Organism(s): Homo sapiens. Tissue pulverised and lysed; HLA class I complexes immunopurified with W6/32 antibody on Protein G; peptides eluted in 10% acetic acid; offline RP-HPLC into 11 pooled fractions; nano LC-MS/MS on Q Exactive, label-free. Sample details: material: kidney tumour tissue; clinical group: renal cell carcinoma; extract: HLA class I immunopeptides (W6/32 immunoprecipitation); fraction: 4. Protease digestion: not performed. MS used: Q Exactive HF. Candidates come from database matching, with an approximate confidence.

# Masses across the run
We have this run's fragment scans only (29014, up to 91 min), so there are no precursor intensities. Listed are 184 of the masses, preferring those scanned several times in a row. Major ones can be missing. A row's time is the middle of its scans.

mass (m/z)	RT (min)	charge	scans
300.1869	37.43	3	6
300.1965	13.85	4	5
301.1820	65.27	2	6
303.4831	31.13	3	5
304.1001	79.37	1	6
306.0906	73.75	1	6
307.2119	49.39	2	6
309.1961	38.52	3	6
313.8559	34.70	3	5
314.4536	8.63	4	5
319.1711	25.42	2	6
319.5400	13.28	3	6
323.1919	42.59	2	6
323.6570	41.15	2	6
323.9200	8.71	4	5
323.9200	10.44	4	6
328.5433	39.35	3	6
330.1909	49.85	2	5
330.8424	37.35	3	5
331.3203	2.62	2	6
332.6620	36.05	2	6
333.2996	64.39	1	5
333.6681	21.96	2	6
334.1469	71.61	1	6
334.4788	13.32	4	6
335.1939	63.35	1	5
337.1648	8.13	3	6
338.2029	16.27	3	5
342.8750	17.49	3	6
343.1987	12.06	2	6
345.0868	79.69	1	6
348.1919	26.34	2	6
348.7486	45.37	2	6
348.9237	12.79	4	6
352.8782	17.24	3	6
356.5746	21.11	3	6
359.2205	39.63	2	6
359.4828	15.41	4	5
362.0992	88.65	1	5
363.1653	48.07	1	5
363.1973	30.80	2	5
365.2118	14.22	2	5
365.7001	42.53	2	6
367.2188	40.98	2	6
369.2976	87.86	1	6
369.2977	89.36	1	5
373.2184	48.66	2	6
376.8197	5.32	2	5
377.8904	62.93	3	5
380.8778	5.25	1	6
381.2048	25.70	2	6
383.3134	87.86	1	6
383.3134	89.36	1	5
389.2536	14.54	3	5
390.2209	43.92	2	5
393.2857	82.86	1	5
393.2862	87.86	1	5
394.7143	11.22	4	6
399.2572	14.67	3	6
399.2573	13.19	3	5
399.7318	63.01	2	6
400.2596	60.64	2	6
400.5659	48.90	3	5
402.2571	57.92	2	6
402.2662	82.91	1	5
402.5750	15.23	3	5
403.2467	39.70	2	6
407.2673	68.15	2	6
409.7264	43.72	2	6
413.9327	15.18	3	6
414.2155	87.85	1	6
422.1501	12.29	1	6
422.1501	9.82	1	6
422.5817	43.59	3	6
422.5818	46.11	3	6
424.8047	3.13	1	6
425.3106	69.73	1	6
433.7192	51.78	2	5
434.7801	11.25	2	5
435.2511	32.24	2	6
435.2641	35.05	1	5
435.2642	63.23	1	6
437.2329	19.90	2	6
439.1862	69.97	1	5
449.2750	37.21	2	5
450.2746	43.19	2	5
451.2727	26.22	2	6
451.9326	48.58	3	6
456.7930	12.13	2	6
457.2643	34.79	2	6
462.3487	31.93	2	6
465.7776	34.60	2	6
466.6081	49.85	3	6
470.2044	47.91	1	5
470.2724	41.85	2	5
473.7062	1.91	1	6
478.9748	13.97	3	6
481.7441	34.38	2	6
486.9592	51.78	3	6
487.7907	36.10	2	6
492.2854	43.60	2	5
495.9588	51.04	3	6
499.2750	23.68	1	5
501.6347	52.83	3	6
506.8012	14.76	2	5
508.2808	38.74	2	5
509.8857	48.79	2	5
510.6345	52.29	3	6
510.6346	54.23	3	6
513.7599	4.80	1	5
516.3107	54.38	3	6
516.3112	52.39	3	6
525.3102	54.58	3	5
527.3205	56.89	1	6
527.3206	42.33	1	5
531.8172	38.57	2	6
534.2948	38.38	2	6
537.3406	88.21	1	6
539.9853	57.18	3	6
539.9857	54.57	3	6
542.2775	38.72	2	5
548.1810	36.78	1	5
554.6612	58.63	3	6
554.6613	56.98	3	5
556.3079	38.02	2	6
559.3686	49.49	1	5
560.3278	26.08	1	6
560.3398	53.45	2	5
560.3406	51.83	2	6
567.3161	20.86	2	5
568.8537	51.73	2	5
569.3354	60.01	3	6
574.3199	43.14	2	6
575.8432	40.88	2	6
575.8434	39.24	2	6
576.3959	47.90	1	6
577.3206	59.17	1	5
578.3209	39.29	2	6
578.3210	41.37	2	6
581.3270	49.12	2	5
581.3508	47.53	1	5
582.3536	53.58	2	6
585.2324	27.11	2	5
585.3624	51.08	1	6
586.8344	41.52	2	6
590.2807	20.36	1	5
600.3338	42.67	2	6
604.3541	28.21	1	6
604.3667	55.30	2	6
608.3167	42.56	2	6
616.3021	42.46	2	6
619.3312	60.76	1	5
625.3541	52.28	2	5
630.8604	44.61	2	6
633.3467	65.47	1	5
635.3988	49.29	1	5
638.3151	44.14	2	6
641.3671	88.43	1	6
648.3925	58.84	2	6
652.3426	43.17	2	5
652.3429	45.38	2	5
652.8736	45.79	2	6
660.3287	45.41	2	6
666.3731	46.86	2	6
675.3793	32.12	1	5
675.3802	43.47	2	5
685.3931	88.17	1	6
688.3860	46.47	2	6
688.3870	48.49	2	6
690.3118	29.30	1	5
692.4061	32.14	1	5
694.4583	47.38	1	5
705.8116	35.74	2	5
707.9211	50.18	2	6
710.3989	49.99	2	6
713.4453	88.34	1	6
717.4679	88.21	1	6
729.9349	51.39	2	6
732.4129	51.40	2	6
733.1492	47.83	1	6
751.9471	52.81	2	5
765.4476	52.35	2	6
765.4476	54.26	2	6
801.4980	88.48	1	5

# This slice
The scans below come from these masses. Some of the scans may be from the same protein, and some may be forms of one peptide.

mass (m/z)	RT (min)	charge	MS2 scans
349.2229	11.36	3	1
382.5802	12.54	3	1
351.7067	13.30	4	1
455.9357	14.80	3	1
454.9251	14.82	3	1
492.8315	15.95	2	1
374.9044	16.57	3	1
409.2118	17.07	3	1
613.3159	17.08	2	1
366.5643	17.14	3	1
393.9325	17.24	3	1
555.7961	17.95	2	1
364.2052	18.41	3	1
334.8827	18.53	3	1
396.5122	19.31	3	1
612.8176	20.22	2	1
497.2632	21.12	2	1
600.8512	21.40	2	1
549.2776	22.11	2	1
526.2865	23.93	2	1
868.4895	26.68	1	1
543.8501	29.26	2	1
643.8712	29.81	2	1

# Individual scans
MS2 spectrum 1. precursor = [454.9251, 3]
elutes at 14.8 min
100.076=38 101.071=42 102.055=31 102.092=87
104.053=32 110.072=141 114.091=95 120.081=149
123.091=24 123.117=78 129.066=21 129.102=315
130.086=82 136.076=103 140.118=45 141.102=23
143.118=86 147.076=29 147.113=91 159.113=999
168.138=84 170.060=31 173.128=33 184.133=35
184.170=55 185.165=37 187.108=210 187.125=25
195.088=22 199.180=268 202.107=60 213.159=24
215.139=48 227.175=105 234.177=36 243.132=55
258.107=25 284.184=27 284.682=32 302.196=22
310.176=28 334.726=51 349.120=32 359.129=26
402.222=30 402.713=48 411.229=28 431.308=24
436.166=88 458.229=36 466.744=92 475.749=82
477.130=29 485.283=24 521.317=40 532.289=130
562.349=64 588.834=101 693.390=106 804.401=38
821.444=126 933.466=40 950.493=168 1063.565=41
Shortlist: {"SVLLEQMMRKK": "99%"}
Source protein: Regulator of nonsense transcripts 2 (UPF2, Q9HAU5)
Annotated peaks: 101.071 is immonium Q | 102.055 is immonium E | 104.053 is immonium M | 129.102 is y1-H2O | 130.086 is y1-NH3 | 147.113 is y1 | 159.113 is a2 | 185.165 is internal-VL-CO | 187.108 is b2 | 199.180 is internal-LL-CO | 213.159 is internal-VL | 215.139 is internal-LE-CO | 227.175 is internal-LL | 243.132 is internal-LE | 258.107 is internal-EQ | 402.713 is y6-NH3²⁺ | 411.229 is y6²⁺ | 431.308 is y3 | 466.744 is y7-H2O²⁺ | 475.749 is y7²⁺ | 532.289 is y8²⁺ | 562.349 is y4 | 588.834 is y9²⁺ | 693.390 is y5 | 821.444 is y6 | 933.466 is y7-NH3 | 950.493 is y7 | 1063.565 is y8

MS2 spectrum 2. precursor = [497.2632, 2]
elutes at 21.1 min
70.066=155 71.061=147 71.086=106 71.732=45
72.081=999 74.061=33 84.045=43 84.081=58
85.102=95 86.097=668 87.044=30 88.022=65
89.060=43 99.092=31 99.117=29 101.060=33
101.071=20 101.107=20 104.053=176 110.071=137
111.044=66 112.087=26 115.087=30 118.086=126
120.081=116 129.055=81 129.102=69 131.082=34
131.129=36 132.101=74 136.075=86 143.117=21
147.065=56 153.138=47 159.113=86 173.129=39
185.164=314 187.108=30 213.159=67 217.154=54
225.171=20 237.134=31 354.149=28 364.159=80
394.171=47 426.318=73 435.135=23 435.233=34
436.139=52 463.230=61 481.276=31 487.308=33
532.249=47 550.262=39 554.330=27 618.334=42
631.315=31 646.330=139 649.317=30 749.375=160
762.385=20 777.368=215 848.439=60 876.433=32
Shortlist: {"SRFPSAMVV": "90%"}
Source protein: Hepatocyte nuclear factor 1-beta (HNF1B, P35680)
Annotated peaks: 70.066 is immonium P | 72.081 is immonium V | 104.053 is immonium M | 112.087 is immonium R-NH3 | 118.086 is y1 | 120.081 is immonium F | 217.154 is y2 | 618.334 is a6 | 646.330 is b6 | 749.375 is a7 | 777.368 is b7 | 848.439 is a8 | 876.433 is b8

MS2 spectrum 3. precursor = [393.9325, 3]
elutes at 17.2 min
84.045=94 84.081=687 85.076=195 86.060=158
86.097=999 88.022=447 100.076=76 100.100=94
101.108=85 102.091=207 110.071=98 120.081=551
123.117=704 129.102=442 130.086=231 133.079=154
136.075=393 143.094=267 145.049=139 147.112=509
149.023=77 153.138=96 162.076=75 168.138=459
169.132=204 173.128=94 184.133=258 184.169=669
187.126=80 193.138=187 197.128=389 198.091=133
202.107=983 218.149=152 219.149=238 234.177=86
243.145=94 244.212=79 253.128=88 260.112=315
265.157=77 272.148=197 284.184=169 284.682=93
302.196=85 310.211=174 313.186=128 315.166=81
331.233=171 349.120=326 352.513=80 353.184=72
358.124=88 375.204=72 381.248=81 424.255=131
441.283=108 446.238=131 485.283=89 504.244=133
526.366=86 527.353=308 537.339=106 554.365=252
Shortlist: {"KVVNIVPVIAK": "99%"}
Source protein: Septin-9 (SEPTIN9, Q9UHD8)
Annotated peaks: 84.081 is immonium K-NH3 | 86.097 is immonium L/I | 101.108 is a1 | 129.102 is y1-H2O | 130.086 is y1-NH3 | 147.112 is y1 | 218.149 is y2 | 310.211 is b3-NH3 | 313.186 is internal-VVN | 331.233 is y3 | 381.248 is internal-PVIA | 424.255 is b4-NH3 | 441.283 is b4 | 526.366 is a5 | 527.353 is y5 | 537.339 is b5-NH3 | 554.365 is b5

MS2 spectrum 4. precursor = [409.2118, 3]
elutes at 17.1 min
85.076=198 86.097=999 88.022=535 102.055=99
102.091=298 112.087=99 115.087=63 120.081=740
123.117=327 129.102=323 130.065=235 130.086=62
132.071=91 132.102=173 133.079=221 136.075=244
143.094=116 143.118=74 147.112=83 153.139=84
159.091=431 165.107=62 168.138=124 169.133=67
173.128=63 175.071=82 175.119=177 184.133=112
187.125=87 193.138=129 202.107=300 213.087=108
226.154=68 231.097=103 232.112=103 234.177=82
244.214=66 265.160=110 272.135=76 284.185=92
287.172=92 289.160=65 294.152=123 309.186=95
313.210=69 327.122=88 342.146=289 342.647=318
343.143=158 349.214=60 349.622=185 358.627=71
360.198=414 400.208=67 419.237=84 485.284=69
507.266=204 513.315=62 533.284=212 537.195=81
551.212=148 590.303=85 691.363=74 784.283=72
Shortlist: {"RVYNWFANR": "99%"}
Source protein: Hepatocyte nuclear factor 1-beta (HNF1B, P35680) (or a close relative)
Annotated peaks: 112.087 is immonium R-NH3 | 120.081 is b2-NH3²⁺ | 136.075 is immonium Y | 159.091 is immonium W | 175.119 is y1 | 272.135 is y2-NH3 | 289.160 is y2 | 360.198 is y3 | 419.237 is b3 | 507.266 is y4 | 533.284 is b4

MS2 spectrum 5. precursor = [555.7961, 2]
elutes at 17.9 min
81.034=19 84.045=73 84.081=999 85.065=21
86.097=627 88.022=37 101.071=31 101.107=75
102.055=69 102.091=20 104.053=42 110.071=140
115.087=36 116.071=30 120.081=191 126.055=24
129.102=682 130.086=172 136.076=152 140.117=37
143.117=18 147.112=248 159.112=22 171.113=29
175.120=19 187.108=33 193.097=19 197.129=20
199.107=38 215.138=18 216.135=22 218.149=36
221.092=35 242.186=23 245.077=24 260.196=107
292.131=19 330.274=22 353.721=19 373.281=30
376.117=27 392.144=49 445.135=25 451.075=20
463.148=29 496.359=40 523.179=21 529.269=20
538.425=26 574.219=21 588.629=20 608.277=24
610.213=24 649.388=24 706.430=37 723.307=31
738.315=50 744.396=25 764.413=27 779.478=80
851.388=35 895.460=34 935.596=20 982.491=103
Shortlist: {"KSMDEFLLK": "99%"}
Source protein: Unconventional myosin-IXa (MYO9A, B2RTY4)
Annotated peaks: 84.045 is immonium E-H2O | 84.081 is immonium K-NH3 | 86.097 is immonium L/I | 101.107 is a1 | 102.055 is immonium E | 104.053 is immonium M | 120.081 is immonium F | 129.102 is y1-H2O | 130.086 is y1-NH3 | 147.112 is y1 | 199.107 is b2-NH3 | 216.135 is b2 | 242.186 is y2-H2O | 260.196 is y2 | 373.281 is y3 | 376.117 is internal-MDE | 392.144 is internal-DEF | 463.148 is internal-SMDE | 574.219 is b5-NH3 | 649.388 is y5 | 738.315 is b6 | 764.413 is y6 | 851.388 is b7 | 895.460 is y7 | 982.491 is y8

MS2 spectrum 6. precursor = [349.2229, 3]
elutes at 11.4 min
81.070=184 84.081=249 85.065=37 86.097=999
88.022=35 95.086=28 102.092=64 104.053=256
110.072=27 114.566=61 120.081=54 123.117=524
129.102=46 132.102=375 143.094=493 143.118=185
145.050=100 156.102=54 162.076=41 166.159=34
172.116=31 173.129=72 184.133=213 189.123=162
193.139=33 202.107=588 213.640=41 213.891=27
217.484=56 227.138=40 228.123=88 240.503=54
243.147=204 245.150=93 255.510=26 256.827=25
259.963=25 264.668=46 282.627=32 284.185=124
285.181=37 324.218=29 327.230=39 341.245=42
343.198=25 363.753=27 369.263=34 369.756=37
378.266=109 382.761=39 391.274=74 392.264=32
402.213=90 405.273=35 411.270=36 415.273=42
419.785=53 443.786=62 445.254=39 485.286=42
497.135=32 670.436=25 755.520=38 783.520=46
Shortlist: {"KRLKSIMGL": "90%"}
Source protein: Sec1 family domain-containing protein 1 (SCFD1, Q8WVM8)
Annotated peaks: 84.081 is immonium K-NH3 | 86.097 is immonium L/I | 104.053 is immonium M | 132.102 is y1 | 189.123 is y2 | 363.753 is b6²⁺

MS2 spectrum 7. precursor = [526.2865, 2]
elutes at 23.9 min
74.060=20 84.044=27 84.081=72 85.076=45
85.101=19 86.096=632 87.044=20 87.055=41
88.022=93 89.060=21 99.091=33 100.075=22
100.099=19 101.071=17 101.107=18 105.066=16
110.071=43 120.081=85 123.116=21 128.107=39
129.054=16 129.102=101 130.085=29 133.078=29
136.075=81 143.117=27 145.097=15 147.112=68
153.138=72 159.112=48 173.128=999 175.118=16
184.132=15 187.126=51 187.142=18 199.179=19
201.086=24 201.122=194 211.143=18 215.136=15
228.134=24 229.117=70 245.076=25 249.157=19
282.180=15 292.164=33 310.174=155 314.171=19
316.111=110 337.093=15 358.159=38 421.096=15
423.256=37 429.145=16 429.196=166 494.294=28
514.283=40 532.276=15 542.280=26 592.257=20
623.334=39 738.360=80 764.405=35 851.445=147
Shortlist: {"SILDEAIYK": "99%"}
Source protein: Dynein regulatory complex protein 10 (IQCD, Q96DY2)
Annotated peaks: 84.044 is immonium E-H2O | 84.081 is immonium K-NH3 | 86.096 is immonium L/I | 101.107 is immonium K | 129.102 is y1-H2O | 130.085 is y1-NH3 | 136.075 is immonium Y | 147.112 is y1 | 173.128 is a2 | 201.086 is internal-EA | 201.122 is b2 | 229.117 is internal-LD | 245.076 is internal-DE | 292.164 is y2-H2O | 310.174 is y2 | 314.171 is internal-EAI | 316.111 is internal-DEA | 358.159 is internal-LDE | 423.256 is y3 | 429.196 is internal-LDEA | 494.294 is y4 | 623.334 is y5 | 738.360 is y6 | 851.445 is y7

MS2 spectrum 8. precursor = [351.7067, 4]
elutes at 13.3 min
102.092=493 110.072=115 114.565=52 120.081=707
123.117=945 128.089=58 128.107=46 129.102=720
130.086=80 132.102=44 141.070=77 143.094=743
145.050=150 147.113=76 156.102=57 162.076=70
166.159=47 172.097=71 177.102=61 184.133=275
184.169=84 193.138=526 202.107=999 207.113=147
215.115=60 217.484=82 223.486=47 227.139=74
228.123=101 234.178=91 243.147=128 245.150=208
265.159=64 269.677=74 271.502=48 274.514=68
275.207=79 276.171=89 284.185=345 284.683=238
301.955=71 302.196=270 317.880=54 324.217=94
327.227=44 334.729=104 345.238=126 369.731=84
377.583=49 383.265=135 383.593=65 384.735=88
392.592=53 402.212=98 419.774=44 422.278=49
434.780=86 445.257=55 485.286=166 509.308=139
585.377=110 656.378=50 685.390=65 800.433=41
Shortlist: {"KSFKLSGFSFKK": "90%"}
Source protein: Myristoylated alanine-rich C-kinase substrate (MARCKS, P29966)
Annotated peaks: 120.081 is immonium F | 129.102 is y1-H2O | 130.086 is y1-NH3 | 147.113 is y1 | 275.207 is y2 | 422.278 is y3 | 509.308 is y4 | 656.378 is y5 | 800.433 is y7

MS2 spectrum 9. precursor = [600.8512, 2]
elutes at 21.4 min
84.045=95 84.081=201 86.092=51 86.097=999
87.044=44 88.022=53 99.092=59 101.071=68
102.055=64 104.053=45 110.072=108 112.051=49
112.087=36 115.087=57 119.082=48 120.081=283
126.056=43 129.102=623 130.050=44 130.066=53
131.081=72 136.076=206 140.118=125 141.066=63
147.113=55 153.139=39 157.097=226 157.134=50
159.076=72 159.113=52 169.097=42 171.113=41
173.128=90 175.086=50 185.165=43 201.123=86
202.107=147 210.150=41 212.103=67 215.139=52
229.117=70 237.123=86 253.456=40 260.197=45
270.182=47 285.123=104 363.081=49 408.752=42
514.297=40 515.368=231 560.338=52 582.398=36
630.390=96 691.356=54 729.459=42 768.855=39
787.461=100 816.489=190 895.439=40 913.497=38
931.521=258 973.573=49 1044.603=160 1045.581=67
Shortlist: {"GVLDSVDVRLK": "99%"}
Source protein: Carbohydrate sulfotransferase 14 (CHST14, Q8NCH0)
Annotated peaks: 84.081 is immonium K-NH3 | 86.097 is immonium L/I | 112.087 is immonium R-NH3 | 129.102 is a2 | 147.113 is y1 | 157.097 is b2 | 201.123 is internal-LD-CO | 229.117 is internal-LD | 260.197 is y2 | 270.182 is b3 | 408.752 is y7²⁺ | 514.297 is y9-NH3²⁺ | 515.368 is y4 | 630.390 is y5 | 729.459 is y6 | 816.489 is y7 | 913.497 is y8-H2O | 931.521 is y8 | 1044.603 is y9

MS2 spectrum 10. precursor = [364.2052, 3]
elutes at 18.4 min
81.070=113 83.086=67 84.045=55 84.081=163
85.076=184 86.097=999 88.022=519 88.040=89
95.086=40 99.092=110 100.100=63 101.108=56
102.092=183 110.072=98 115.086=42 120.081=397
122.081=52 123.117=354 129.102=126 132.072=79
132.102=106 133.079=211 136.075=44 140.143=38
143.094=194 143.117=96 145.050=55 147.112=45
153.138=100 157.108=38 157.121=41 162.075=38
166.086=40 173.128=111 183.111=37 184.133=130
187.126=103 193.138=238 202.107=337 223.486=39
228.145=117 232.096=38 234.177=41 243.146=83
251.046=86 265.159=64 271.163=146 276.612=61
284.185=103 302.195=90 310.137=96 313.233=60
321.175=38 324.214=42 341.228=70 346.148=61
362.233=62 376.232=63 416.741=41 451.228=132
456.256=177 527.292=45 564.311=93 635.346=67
Shortlist: {"RAIDALREF": "99%"}
Source protein: Heterogeneous nuclear ribonucleoprotein R (HNRNPR, O43390)
Annotated peaks: 84.045 is immonium E-H2O | 86.097 is immonium L/I | 88.040 is immonium D | 120.081 is immonium F | 166.086 is y1 | 228.145 is b2 | 313.233 is a3 | 341.228 is b3 | 451.228 is y3 | 456.256 is b4 | 527.292 is b5 | 564.311 is y4 | 635.346 is y5

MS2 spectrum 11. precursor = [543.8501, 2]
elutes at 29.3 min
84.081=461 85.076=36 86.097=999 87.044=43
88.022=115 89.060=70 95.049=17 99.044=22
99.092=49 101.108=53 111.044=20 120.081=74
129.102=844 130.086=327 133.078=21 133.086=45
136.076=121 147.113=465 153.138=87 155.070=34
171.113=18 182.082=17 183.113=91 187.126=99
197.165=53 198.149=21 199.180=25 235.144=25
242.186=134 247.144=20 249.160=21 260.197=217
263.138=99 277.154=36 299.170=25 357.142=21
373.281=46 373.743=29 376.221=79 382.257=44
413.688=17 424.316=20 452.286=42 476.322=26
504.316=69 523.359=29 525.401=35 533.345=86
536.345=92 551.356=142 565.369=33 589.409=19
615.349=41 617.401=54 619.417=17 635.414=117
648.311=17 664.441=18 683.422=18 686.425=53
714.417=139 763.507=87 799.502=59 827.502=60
Shortlist: {"KVLEFPLLK": "95%"}
Source protein: Interleukin-17 receptor C (IL17RC, Q8NAC3)
Annotated peaks: 84.081 is immonium K-NH3 | 86.097 is immonium L/I | 101.108 is a1 | 120.081 is immonium F | 129.102 is y1-H2O | 130.086 is y1-NH3 | 147.113 is y1 | 242.186 is y2-H2O | 260.197 is y2 | 373.281 is y3 | 452.286 is b4-H2O | 617.401 is y5 | 686.425 is a6 | 714.417 is b6 | 799.502 is a7 | 827.502 is b7

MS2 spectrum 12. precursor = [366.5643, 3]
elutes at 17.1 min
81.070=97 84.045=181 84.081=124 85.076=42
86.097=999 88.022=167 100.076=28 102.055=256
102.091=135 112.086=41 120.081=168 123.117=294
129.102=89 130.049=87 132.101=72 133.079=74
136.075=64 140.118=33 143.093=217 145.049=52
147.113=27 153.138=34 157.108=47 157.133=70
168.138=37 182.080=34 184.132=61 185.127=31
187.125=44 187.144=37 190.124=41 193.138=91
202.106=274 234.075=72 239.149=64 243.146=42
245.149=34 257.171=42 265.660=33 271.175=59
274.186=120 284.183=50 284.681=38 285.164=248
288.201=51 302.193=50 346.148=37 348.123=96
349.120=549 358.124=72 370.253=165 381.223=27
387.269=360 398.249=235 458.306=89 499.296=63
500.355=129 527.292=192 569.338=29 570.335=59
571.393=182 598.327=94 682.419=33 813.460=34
Shortlist: {"RQLEAIVRI": "99%"}
Source protein: DNA replication licensing factor MCM5 (MCM5, P33992)
Annotated peaks: 84.045 is immonium E-H2O | 86.097 is immonium L/I | 102.055 is immonium E | 112.086 is immonium R-NH3 | 132.101 is y1 | 257.171 is a2 | 271.175 is y2-NH3 | 285.164 is b2 | 288.201 is y2 | 370.253 is a3 | 381.223 is b3-NH3 | 387.269 is y3 | 398.249 is b3 | 499.296 is a4 | 500.355 is y4 | 527.292 is b4 | 570.335 is a5 | 571.393 is y5 | 598.327 is b5 | 682.419 is y6-H2O

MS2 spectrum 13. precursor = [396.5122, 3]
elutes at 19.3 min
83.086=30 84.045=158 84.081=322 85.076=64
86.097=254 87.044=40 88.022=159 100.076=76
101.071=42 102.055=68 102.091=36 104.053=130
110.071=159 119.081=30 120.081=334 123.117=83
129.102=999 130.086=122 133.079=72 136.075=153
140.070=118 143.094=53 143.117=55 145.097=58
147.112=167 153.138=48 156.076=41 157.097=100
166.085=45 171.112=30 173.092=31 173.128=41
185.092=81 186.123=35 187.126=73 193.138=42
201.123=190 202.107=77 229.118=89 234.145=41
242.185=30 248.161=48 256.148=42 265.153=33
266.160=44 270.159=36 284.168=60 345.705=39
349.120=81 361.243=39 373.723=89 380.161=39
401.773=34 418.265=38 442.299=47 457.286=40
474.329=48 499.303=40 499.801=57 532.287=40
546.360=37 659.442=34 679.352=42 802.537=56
Shortlist: {"ETMM[Oxidation]FTFHK": "60%", "ETM[Oxidation]MFTFHK": "40%"}
Same sequence; the site is what is uncertain.
Source protein: Protein S100-A10 (S100A10, P60903)
Annotated peaks, assuming the first: 84.045 is immonium E-H2O | 84.081 is immonium K-NH3 | 102.055 is a1 | 104.053 is immonium M | 110.071 is immonium H | 120.081 is immonium F | 129.102 is y1-H2O | 130.086 is y1-NH3 | 147.112 is y1 | 266.160 is y2-H2O | 284.168 is y2 | 532.287 is y4 | 679.352 is y5

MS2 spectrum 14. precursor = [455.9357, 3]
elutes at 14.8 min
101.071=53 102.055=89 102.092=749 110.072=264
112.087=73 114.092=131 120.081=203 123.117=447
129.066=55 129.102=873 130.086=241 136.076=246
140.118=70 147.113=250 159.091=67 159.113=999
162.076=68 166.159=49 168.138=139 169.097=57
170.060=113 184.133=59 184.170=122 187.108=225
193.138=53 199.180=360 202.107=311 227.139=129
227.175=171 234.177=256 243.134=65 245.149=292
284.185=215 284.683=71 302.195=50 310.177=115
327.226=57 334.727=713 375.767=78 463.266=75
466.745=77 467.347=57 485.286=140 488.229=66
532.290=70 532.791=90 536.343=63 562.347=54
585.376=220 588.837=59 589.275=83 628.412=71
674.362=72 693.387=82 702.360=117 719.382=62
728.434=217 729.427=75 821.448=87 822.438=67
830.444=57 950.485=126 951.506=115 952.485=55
Shortlist: {"RAMETLKILYK": "90%"}
Source protein: Guanine nucleotide-binding protein subunit alpha-11 (GNA11, P29992)
Annotated peaks: 102.055 is immonium E | 112.087 is immonium R-NH3 | 129.102 is y1-H2O | 130.086 is y1-NH3 | 136.076 is immonium Y | 147.113 is y1 | 310.177 is y2 | 463.266 is b8-H2O²⁺ | 488.229 is b4 | 536.343 is y4 | 589.275 is b5 | 674.362 is a6 | 702.360 is b6

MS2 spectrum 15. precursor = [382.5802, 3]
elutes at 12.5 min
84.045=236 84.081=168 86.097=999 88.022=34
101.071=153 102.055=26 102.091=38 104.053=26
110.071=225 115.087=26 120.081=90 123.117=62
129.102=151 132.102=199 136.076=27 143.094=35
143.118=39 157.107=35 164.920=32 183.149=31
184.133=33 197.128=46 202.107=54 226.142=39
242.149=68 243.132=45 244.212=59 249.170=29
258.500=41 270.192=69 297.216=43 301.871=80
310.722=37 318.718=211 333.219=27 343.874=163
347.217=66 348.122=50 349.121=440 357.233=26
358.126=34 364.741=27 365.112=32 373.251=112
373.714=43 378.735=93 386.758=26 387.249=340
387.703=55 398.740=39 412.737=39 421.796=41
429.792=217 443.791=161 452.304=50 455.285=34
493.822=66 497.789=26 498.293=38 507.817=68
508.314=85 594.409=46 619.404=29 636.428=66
Shortlist: {"RIIPRHLQL": "99%"}
Source protein: Histone H2A type 1-B/E (H2AC4, P04908) (or a close relative)
Annotated peaks: 84.045 is immonium Q-NH3 | 86.097 is immonium L/I | 101.071 is immonium Q | 110.071 is immonium H | 132.102 is y1 | 242.149 is y2-H2O | 243.132 is y2-NH3 | 270.192 is b2 | 318.718 is b5²⁺ | 373.714 is y6-NH3²⁺ | 378.735 is b6-NH3²⁺ | 387.249 is b6²⁺ | 443.791 is b7²⁺ | 507.817 is b8²⁺ | 619.404 is b5-NH3 | 636.428 is b5

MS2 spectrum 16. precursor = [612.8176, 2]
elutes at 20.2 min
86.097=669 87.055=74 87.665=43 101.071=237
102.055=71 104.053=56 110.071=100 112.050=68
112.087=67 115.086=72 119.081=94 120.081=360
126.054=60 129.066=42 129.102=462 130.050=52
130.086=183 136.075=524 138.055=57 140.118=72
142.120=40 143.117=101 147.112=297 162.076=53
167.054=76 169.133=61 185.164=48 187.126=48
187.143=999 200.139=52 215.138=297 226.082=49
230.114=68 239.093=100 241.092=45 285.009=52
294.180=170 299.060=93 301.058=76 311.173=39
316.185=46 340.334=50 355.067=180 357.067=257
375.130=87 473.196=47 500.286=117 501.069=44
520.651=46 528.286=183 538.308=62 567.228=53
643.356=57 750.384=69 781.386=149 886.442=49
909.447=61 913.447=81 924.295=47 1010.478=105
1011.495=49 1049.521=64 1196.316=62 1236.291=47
Shortlist: {"TLTQNEMIFK": "99%"}
Source protein: Probable phospholipid-transporting ATPase IIA (ATP9A, O75110) (or a close relative)
Annotated peaks: 86.097 is immonium L/I | 87.055 is immonium N | 101.071 is immonium Q | 102.055 is immonium E | 104.053 is immonium M | 120.081 is immonium F | 129.102 is y1-H2O | 130.086 is y1-NH3 | 147.112 is y1 | 187.143 is a2 | 215.138 is b2 | 230.114 is internal-TQ | 294.180 is y2 | 316.185 is b3 | 375.130 is internal-NEM | 473.196 is internal-TQNE | 538.308 is y4 | 781.386 is y6 | 909.447 is y7 | 913.447 is b8-H2O

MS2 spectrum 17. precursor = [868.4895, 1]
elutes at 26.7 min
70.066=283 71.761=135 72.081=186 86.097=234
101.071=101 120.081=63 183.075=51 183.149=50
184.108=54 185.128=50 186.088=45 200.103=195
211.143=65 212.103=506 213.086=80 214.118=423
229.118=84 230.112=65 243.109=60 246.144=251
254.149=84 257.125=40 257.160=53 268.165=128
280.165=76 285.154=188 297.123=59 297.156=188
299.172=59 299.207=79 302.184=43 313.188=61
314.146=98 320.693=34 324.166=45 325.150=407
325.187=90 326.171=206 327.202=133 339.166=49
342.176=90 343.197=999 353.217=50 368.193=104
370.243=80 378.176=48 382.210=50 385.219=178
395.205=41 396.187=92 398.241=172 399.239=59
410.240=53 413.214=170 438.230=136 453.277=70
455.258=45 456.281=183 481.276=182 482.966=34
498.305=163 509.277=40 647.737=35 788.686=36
Shortlist: {"AQGGVLPNI": "70%", "NQVALPNI": "25%"}
More than one sequence is compatible with the scan.
Source protein: Histone H2A type 1-B/E (H2AC4, P04908) (or a close relative), if the peptide is right
Annotated peaks, assuming the first: 70.066 is immonium P | 72.081 is immonium V | 86.097 is immonium L/I | 101.071 is immonium Q | 200.103 is b2 | 214.118 is internal-GGV | 243.109 is internal-QGG | 246.144 is y2 | 257.125 is b3 | 314.146 is b4 | 325.187 is y3-H2O | 327.202 is internal-GGVL | 342.176 is internal-QGGV | 343.197 is y3 | 385.219 is a5 | 395.205 is b5-H2O | 396.187 is b5-NH3 | 413.214 is b5 | 456.281 is y4

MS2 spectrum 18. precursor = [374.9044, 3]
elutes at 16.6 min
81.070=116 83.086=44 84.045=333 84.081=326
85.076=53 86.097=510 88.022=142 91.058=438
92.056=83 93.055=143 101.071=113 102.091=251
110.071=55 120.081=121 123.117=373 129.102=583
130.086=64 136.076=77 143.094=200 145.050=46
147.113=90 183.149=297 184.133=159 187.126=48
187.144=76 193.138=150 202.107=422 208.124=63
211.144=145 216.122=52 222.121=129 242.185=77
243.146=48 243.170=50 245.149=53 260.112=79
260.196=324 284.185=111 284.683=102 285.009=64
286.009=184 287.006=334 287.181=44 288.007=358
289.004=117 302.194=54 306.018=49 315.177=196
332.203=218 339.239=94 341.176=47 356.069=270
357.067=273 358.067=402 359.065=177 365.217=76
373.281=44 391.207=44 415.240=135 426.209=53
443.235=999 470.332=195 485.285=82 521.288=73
Shortlist: {"RSAQPLPLKI": "99%"}
Source protein: Apoptotic chromatin condensation inducer in the nucleus (ACIN1, Q9UKV3)
Annotated peaks: 84.045 is immonium Q-NH3 | 84.081 is immonium K-NH3 | 86.097 is immonium L/I | 101.071 is immonium Q | 187.144 is y3²⁺ | 222.121 is b4²⁺ | 242.185 is y2-H2O | 243.170 is y2-NH3 | 260.196 is y2 | 287.181 is a3 | 315.177 is b3 | 339.239 is internal-PLK | 373.281 is y3 | 415.240 is a4 | 426.209 is b4-NH3 | 443.235 is b4 | 470.332 is y4

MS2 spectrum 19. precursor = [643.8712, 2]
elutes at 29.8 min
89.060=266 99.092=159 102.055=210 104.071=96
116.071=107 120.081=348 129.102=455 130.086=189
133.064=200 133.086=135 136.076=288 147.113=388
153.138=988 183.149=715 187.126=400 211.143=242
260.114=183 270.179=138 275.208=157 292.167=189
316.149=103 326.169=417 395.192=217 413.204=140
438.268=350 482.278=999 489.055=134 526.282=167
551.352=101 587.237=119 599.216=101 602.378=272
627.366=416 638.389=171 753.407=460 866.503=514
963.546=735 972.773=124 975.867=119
Shortlist: {"[Gln->pyro-Glu]-QVLPLDSIYKK": "99%"}
Source protein: Structural maintenance of chromosomes flexible hinge domain-containing protein 1 (SMCHD1, A6NHR9)
Annotated peaks: 129.102 is y1-H2O | 130.086 is y1-NH3 | 136.076 is immonium Y | 147.113 is y1 | 275.208 is y2 | 316.149 is internal-LDS | 326.169 is internal-PLD | 413.204 is internal-PLDS | 438.268 is y3 | 482.278 is y8²⁺ | 526.282 is internal-PLDSI | 551.352 is y4 | 638.389 is y5 | 753.407 is y6 | 866.503 is y7 | 963.546 is y8

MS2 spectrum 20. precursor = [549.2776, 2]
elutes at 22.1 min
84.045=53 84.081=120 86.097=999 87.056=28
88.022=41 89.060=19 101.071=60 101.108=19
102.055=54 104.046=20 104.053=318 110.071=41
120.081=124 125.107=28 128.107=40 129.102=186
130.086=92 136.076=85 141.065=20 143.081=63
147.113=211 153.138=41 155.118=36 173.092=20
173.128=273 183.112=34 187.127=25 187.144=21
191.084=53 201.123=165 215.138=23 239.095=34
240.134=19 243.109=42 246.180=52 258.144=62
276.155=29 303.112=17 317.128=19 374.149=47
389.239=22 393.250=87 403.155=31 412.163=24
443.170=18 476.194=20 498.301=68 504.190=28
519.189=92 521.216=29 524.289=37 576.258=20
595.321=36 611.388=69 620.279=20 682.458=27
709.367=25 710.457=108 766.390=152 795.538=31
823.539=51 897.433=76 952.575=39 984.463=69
Shortlist: {"LSMGNAMFVK": "99%"}
Source protein: Alpha-1-antichymotrypsin (SERPINA3, P01011)
Annotated peaks: 84.081 is immonium K-NH3 | 86.097 is immonium L/I | 87.056 is immonium N | 101.108 is immonium K | 104.053 is immonium M | 120.081 is immonium F | 129.102 is y1-H2O | 130.086 is y1-NH3 | 147.113 is y1 | 173.128 is a2 | 183.112 is b2-H2O | 201.123 is b2 | 243.109 is internal-GNA | 246.180 is y2 | 303.112 is internal-MGN | 317.128 is internal-NAM | 374.149 is internal-MGNA | 393.250 is y3 | 524.289 is y4 | 595.321 is y5 | 709.367 is y6 | 766.390 is y7 | 897.433 is y8 | 984.463 is y9

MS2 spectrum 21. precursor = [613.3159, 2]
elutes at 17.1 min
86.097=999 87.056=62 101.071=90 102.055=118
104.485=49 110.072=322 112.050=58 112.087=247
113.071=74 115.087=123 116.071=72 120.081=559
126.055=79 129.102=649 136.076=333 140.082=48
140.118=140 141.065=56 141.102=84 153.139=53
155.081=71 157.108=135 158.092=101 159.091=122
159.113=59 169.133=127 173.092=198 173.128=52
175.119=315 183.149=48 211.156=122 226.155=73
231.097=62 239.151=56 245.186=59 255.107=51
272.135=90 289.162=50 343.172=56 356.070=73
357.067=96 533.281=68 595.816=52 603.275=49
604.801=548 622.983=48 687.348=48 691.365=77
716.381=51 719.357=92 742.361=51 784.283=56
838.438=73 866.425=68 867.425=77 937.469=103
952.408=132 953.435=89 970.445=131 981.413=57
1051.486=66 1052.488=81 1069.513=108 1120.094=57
The same neutral mass as scan 4, in a different charge state and at about the same time. Shared peaks include that scan's b4, y1 and y2.
Shortlist: {"RVYNWFANR": "99%"}
Source protein: Hepatocyte nuclear factor 1-beta (HNF1B, P35680) (or a close relative)
Annotated peaks: 87.056 is immonium N | 112.087 is immonium R-NH3 | 120.081 is immonium F | 136.076 is immonium Y | 157.108 is y1-H2O | 158.092 is y1-NH3 | 159.091 is immonium W | 175.119 is y1 | 239.151 is b2-NH3 | 272.135 is y2-NH3 | 289.162 is y2 | 343.172 is y3-NH3 | 533.281 is b4 | 604.801 is prec-NH3²⁺ | 691.365 is a5 | 719.357 is b5 | 838.438 is a6 | 866.425 is b6 | 937.469 is b7 | 953.435 is y7-NH3 | 970.445 is y7 | 1052.488 is y8-NH3 | 1069.513 is y8

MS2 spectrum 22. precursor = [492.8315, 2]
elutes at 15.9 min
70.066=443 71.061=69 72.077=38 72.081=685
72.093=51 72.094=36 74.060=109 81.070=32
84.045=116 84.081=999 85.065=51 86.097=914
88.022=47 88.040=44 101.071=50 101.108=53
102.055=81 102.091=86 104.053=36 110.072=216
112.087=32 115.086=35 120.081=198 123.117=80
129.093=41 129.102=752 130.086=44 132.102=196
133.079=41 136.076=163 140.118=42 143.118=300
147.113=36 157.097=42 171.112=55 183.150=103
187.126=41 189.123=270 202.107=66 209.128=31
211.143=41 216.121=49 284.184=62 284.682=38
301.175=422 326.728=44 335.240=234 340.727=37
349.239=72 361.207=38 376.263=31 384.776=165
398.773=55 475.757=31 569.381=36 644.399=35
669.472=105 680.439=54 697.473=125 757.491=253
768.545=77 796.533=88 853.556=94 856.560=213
Shortlist: {"KVLRSIVGI": "99%"}
Source protein: Zinc finger protein 395 (ZNF395, Q9H8N7)
Annotated peaks: 72.081 is immonium V | 84.081 is immonium K-NH3 | 86.097 is immonium L/I | 101.108 is a1 | 112.087 is immonium R-NH3 | 132.102 is y1 | 171.112 is y2-H2O | 189.123 is y2 | 211.143 is b2-NH3 | 284.184 is b5-NH3²⁺ | 340.727 is b6-NH3²⁺ | 349.239 is b6²⁺ | 398.773 is b7²⁺ | 669.472 is a6 | 680.439 is b6-NH3 | 697.473 is b6 | 757.491 is y7 | 768.545 is a7 | 796.533 is b7 | 853.556 is b8 | 856.560 is y8

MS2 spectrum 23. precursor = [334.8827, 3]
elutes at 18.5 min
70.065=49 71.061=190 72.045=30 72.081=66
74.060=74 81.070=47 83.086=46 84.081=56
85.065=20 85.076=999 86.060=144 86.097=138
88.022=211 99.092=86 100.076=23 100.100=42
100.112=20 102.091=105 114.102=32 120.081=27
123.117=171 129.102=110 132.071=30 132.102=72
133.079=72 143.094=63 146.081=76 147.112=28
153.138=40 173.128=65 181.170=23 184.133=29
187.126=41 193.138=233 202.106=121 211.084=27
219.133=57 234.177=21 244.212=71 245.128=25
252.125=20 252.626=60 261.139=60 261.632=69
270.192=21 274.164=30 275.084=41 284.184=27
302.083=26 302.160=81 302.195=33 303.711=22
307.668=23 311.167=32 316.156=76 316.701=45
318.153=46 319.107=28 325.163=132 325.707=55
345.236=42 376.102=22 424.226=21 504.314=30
Shortlist: {"LRTSVTVKV": "20%", "ATVKVPFLK": "15%"}
More than one sequence is compatible with the scan.
Annotated peaks, assuming the first: 72.081 is immonium V | 74.060 is immonium T | 84.081 is immonium K-NH3 | 86.097 is immonium L/I | 100.076 is y1-H2O | 173.128 is y3²⁺ | 270.192 is b2 | 316.701 is y6²⁺

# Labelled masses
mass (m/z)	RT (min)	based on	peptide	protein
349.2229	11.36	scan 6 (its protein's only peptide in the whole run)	KRLKSIMGL	SCFD1 (rests on one peptide)
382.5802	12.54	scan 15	RIIPRHLQL	H2AC4 (or a close relative)
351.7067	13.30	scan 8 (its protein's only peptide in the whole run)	KSFKLSGFSFKK	MARCKS (rests on one peptide)
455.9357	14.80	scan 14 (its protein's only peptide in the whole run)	RAMETLKILYK	GNA11 (rests on one peptide)
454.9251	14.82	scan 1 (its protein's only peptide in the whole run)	SVLLEQMMRKK	UPF2 (rests on one peptide)
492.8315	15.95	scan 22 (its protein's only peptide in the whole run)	KVLRSIVGI	ZNF395 (rests on one peptide)
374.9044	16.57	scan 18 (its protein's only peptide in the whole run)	RSAQPLPLKI	ACIN1 (rests on one peptide)
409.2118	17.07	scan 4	RVYNWFANR	HNF1B (or a close relative)
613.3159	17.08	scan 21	RVYNWFANR	HNF1B (or a close relative)
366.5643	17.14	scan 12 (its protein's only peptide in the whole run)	RQLEAIVRI	MCM5 (rests on one peptide)
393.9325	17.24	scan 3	KVVNIVPVIAK	SEPTIN9
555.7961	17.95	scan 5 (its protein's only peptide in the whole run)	KSMDEFLLK	MYO9A (rests on one peptide)
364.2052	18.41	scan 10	RAIDALREF	HNRNPR
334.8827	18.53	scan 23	LRTSVTVKV (only a guess)	-
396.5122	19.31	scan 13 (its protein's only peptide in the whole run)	ETMM[Oxidation]FTFHK (site uncertain)	S100A10 (rests on one peptide)
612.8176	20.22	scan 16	TLTQNEMIFK	ATP9A (or a close relative)
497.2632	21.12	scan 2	SRFPSAMVV	HNF1B
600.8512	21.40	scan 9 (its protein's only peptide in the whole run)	GVLDSVDVRLK	CHST14 (rests on one peptide)
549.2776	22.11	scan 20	LSMGNAMFVK	SERPINA3
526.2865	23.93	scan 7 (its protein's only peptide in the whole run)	SILDEAIYK	IQCD (rests on one peptide)
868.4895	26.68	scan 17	AQGGVLPNI (uncertain)	H2AC4 (or a close relative), if the peptide is right
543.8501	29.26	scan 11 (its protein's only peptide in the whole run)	KVLEFPLLK	IL17RC (rests on one peptide)
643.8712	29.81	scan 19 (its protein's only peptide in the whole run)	[Gln->pyro-Glu]-QVLPLDSIYKK	SMCHD1 (rests on one peptide)

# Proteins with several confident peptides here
- Scans 2, 4 and 21: 2 peptides of Hepatocyte nuclear factor 1-beta (HNF1B, P35680). These scans cover residues 295-303 and 526-534 of its 557 residues. 1 of the peptides could also come from a close relative.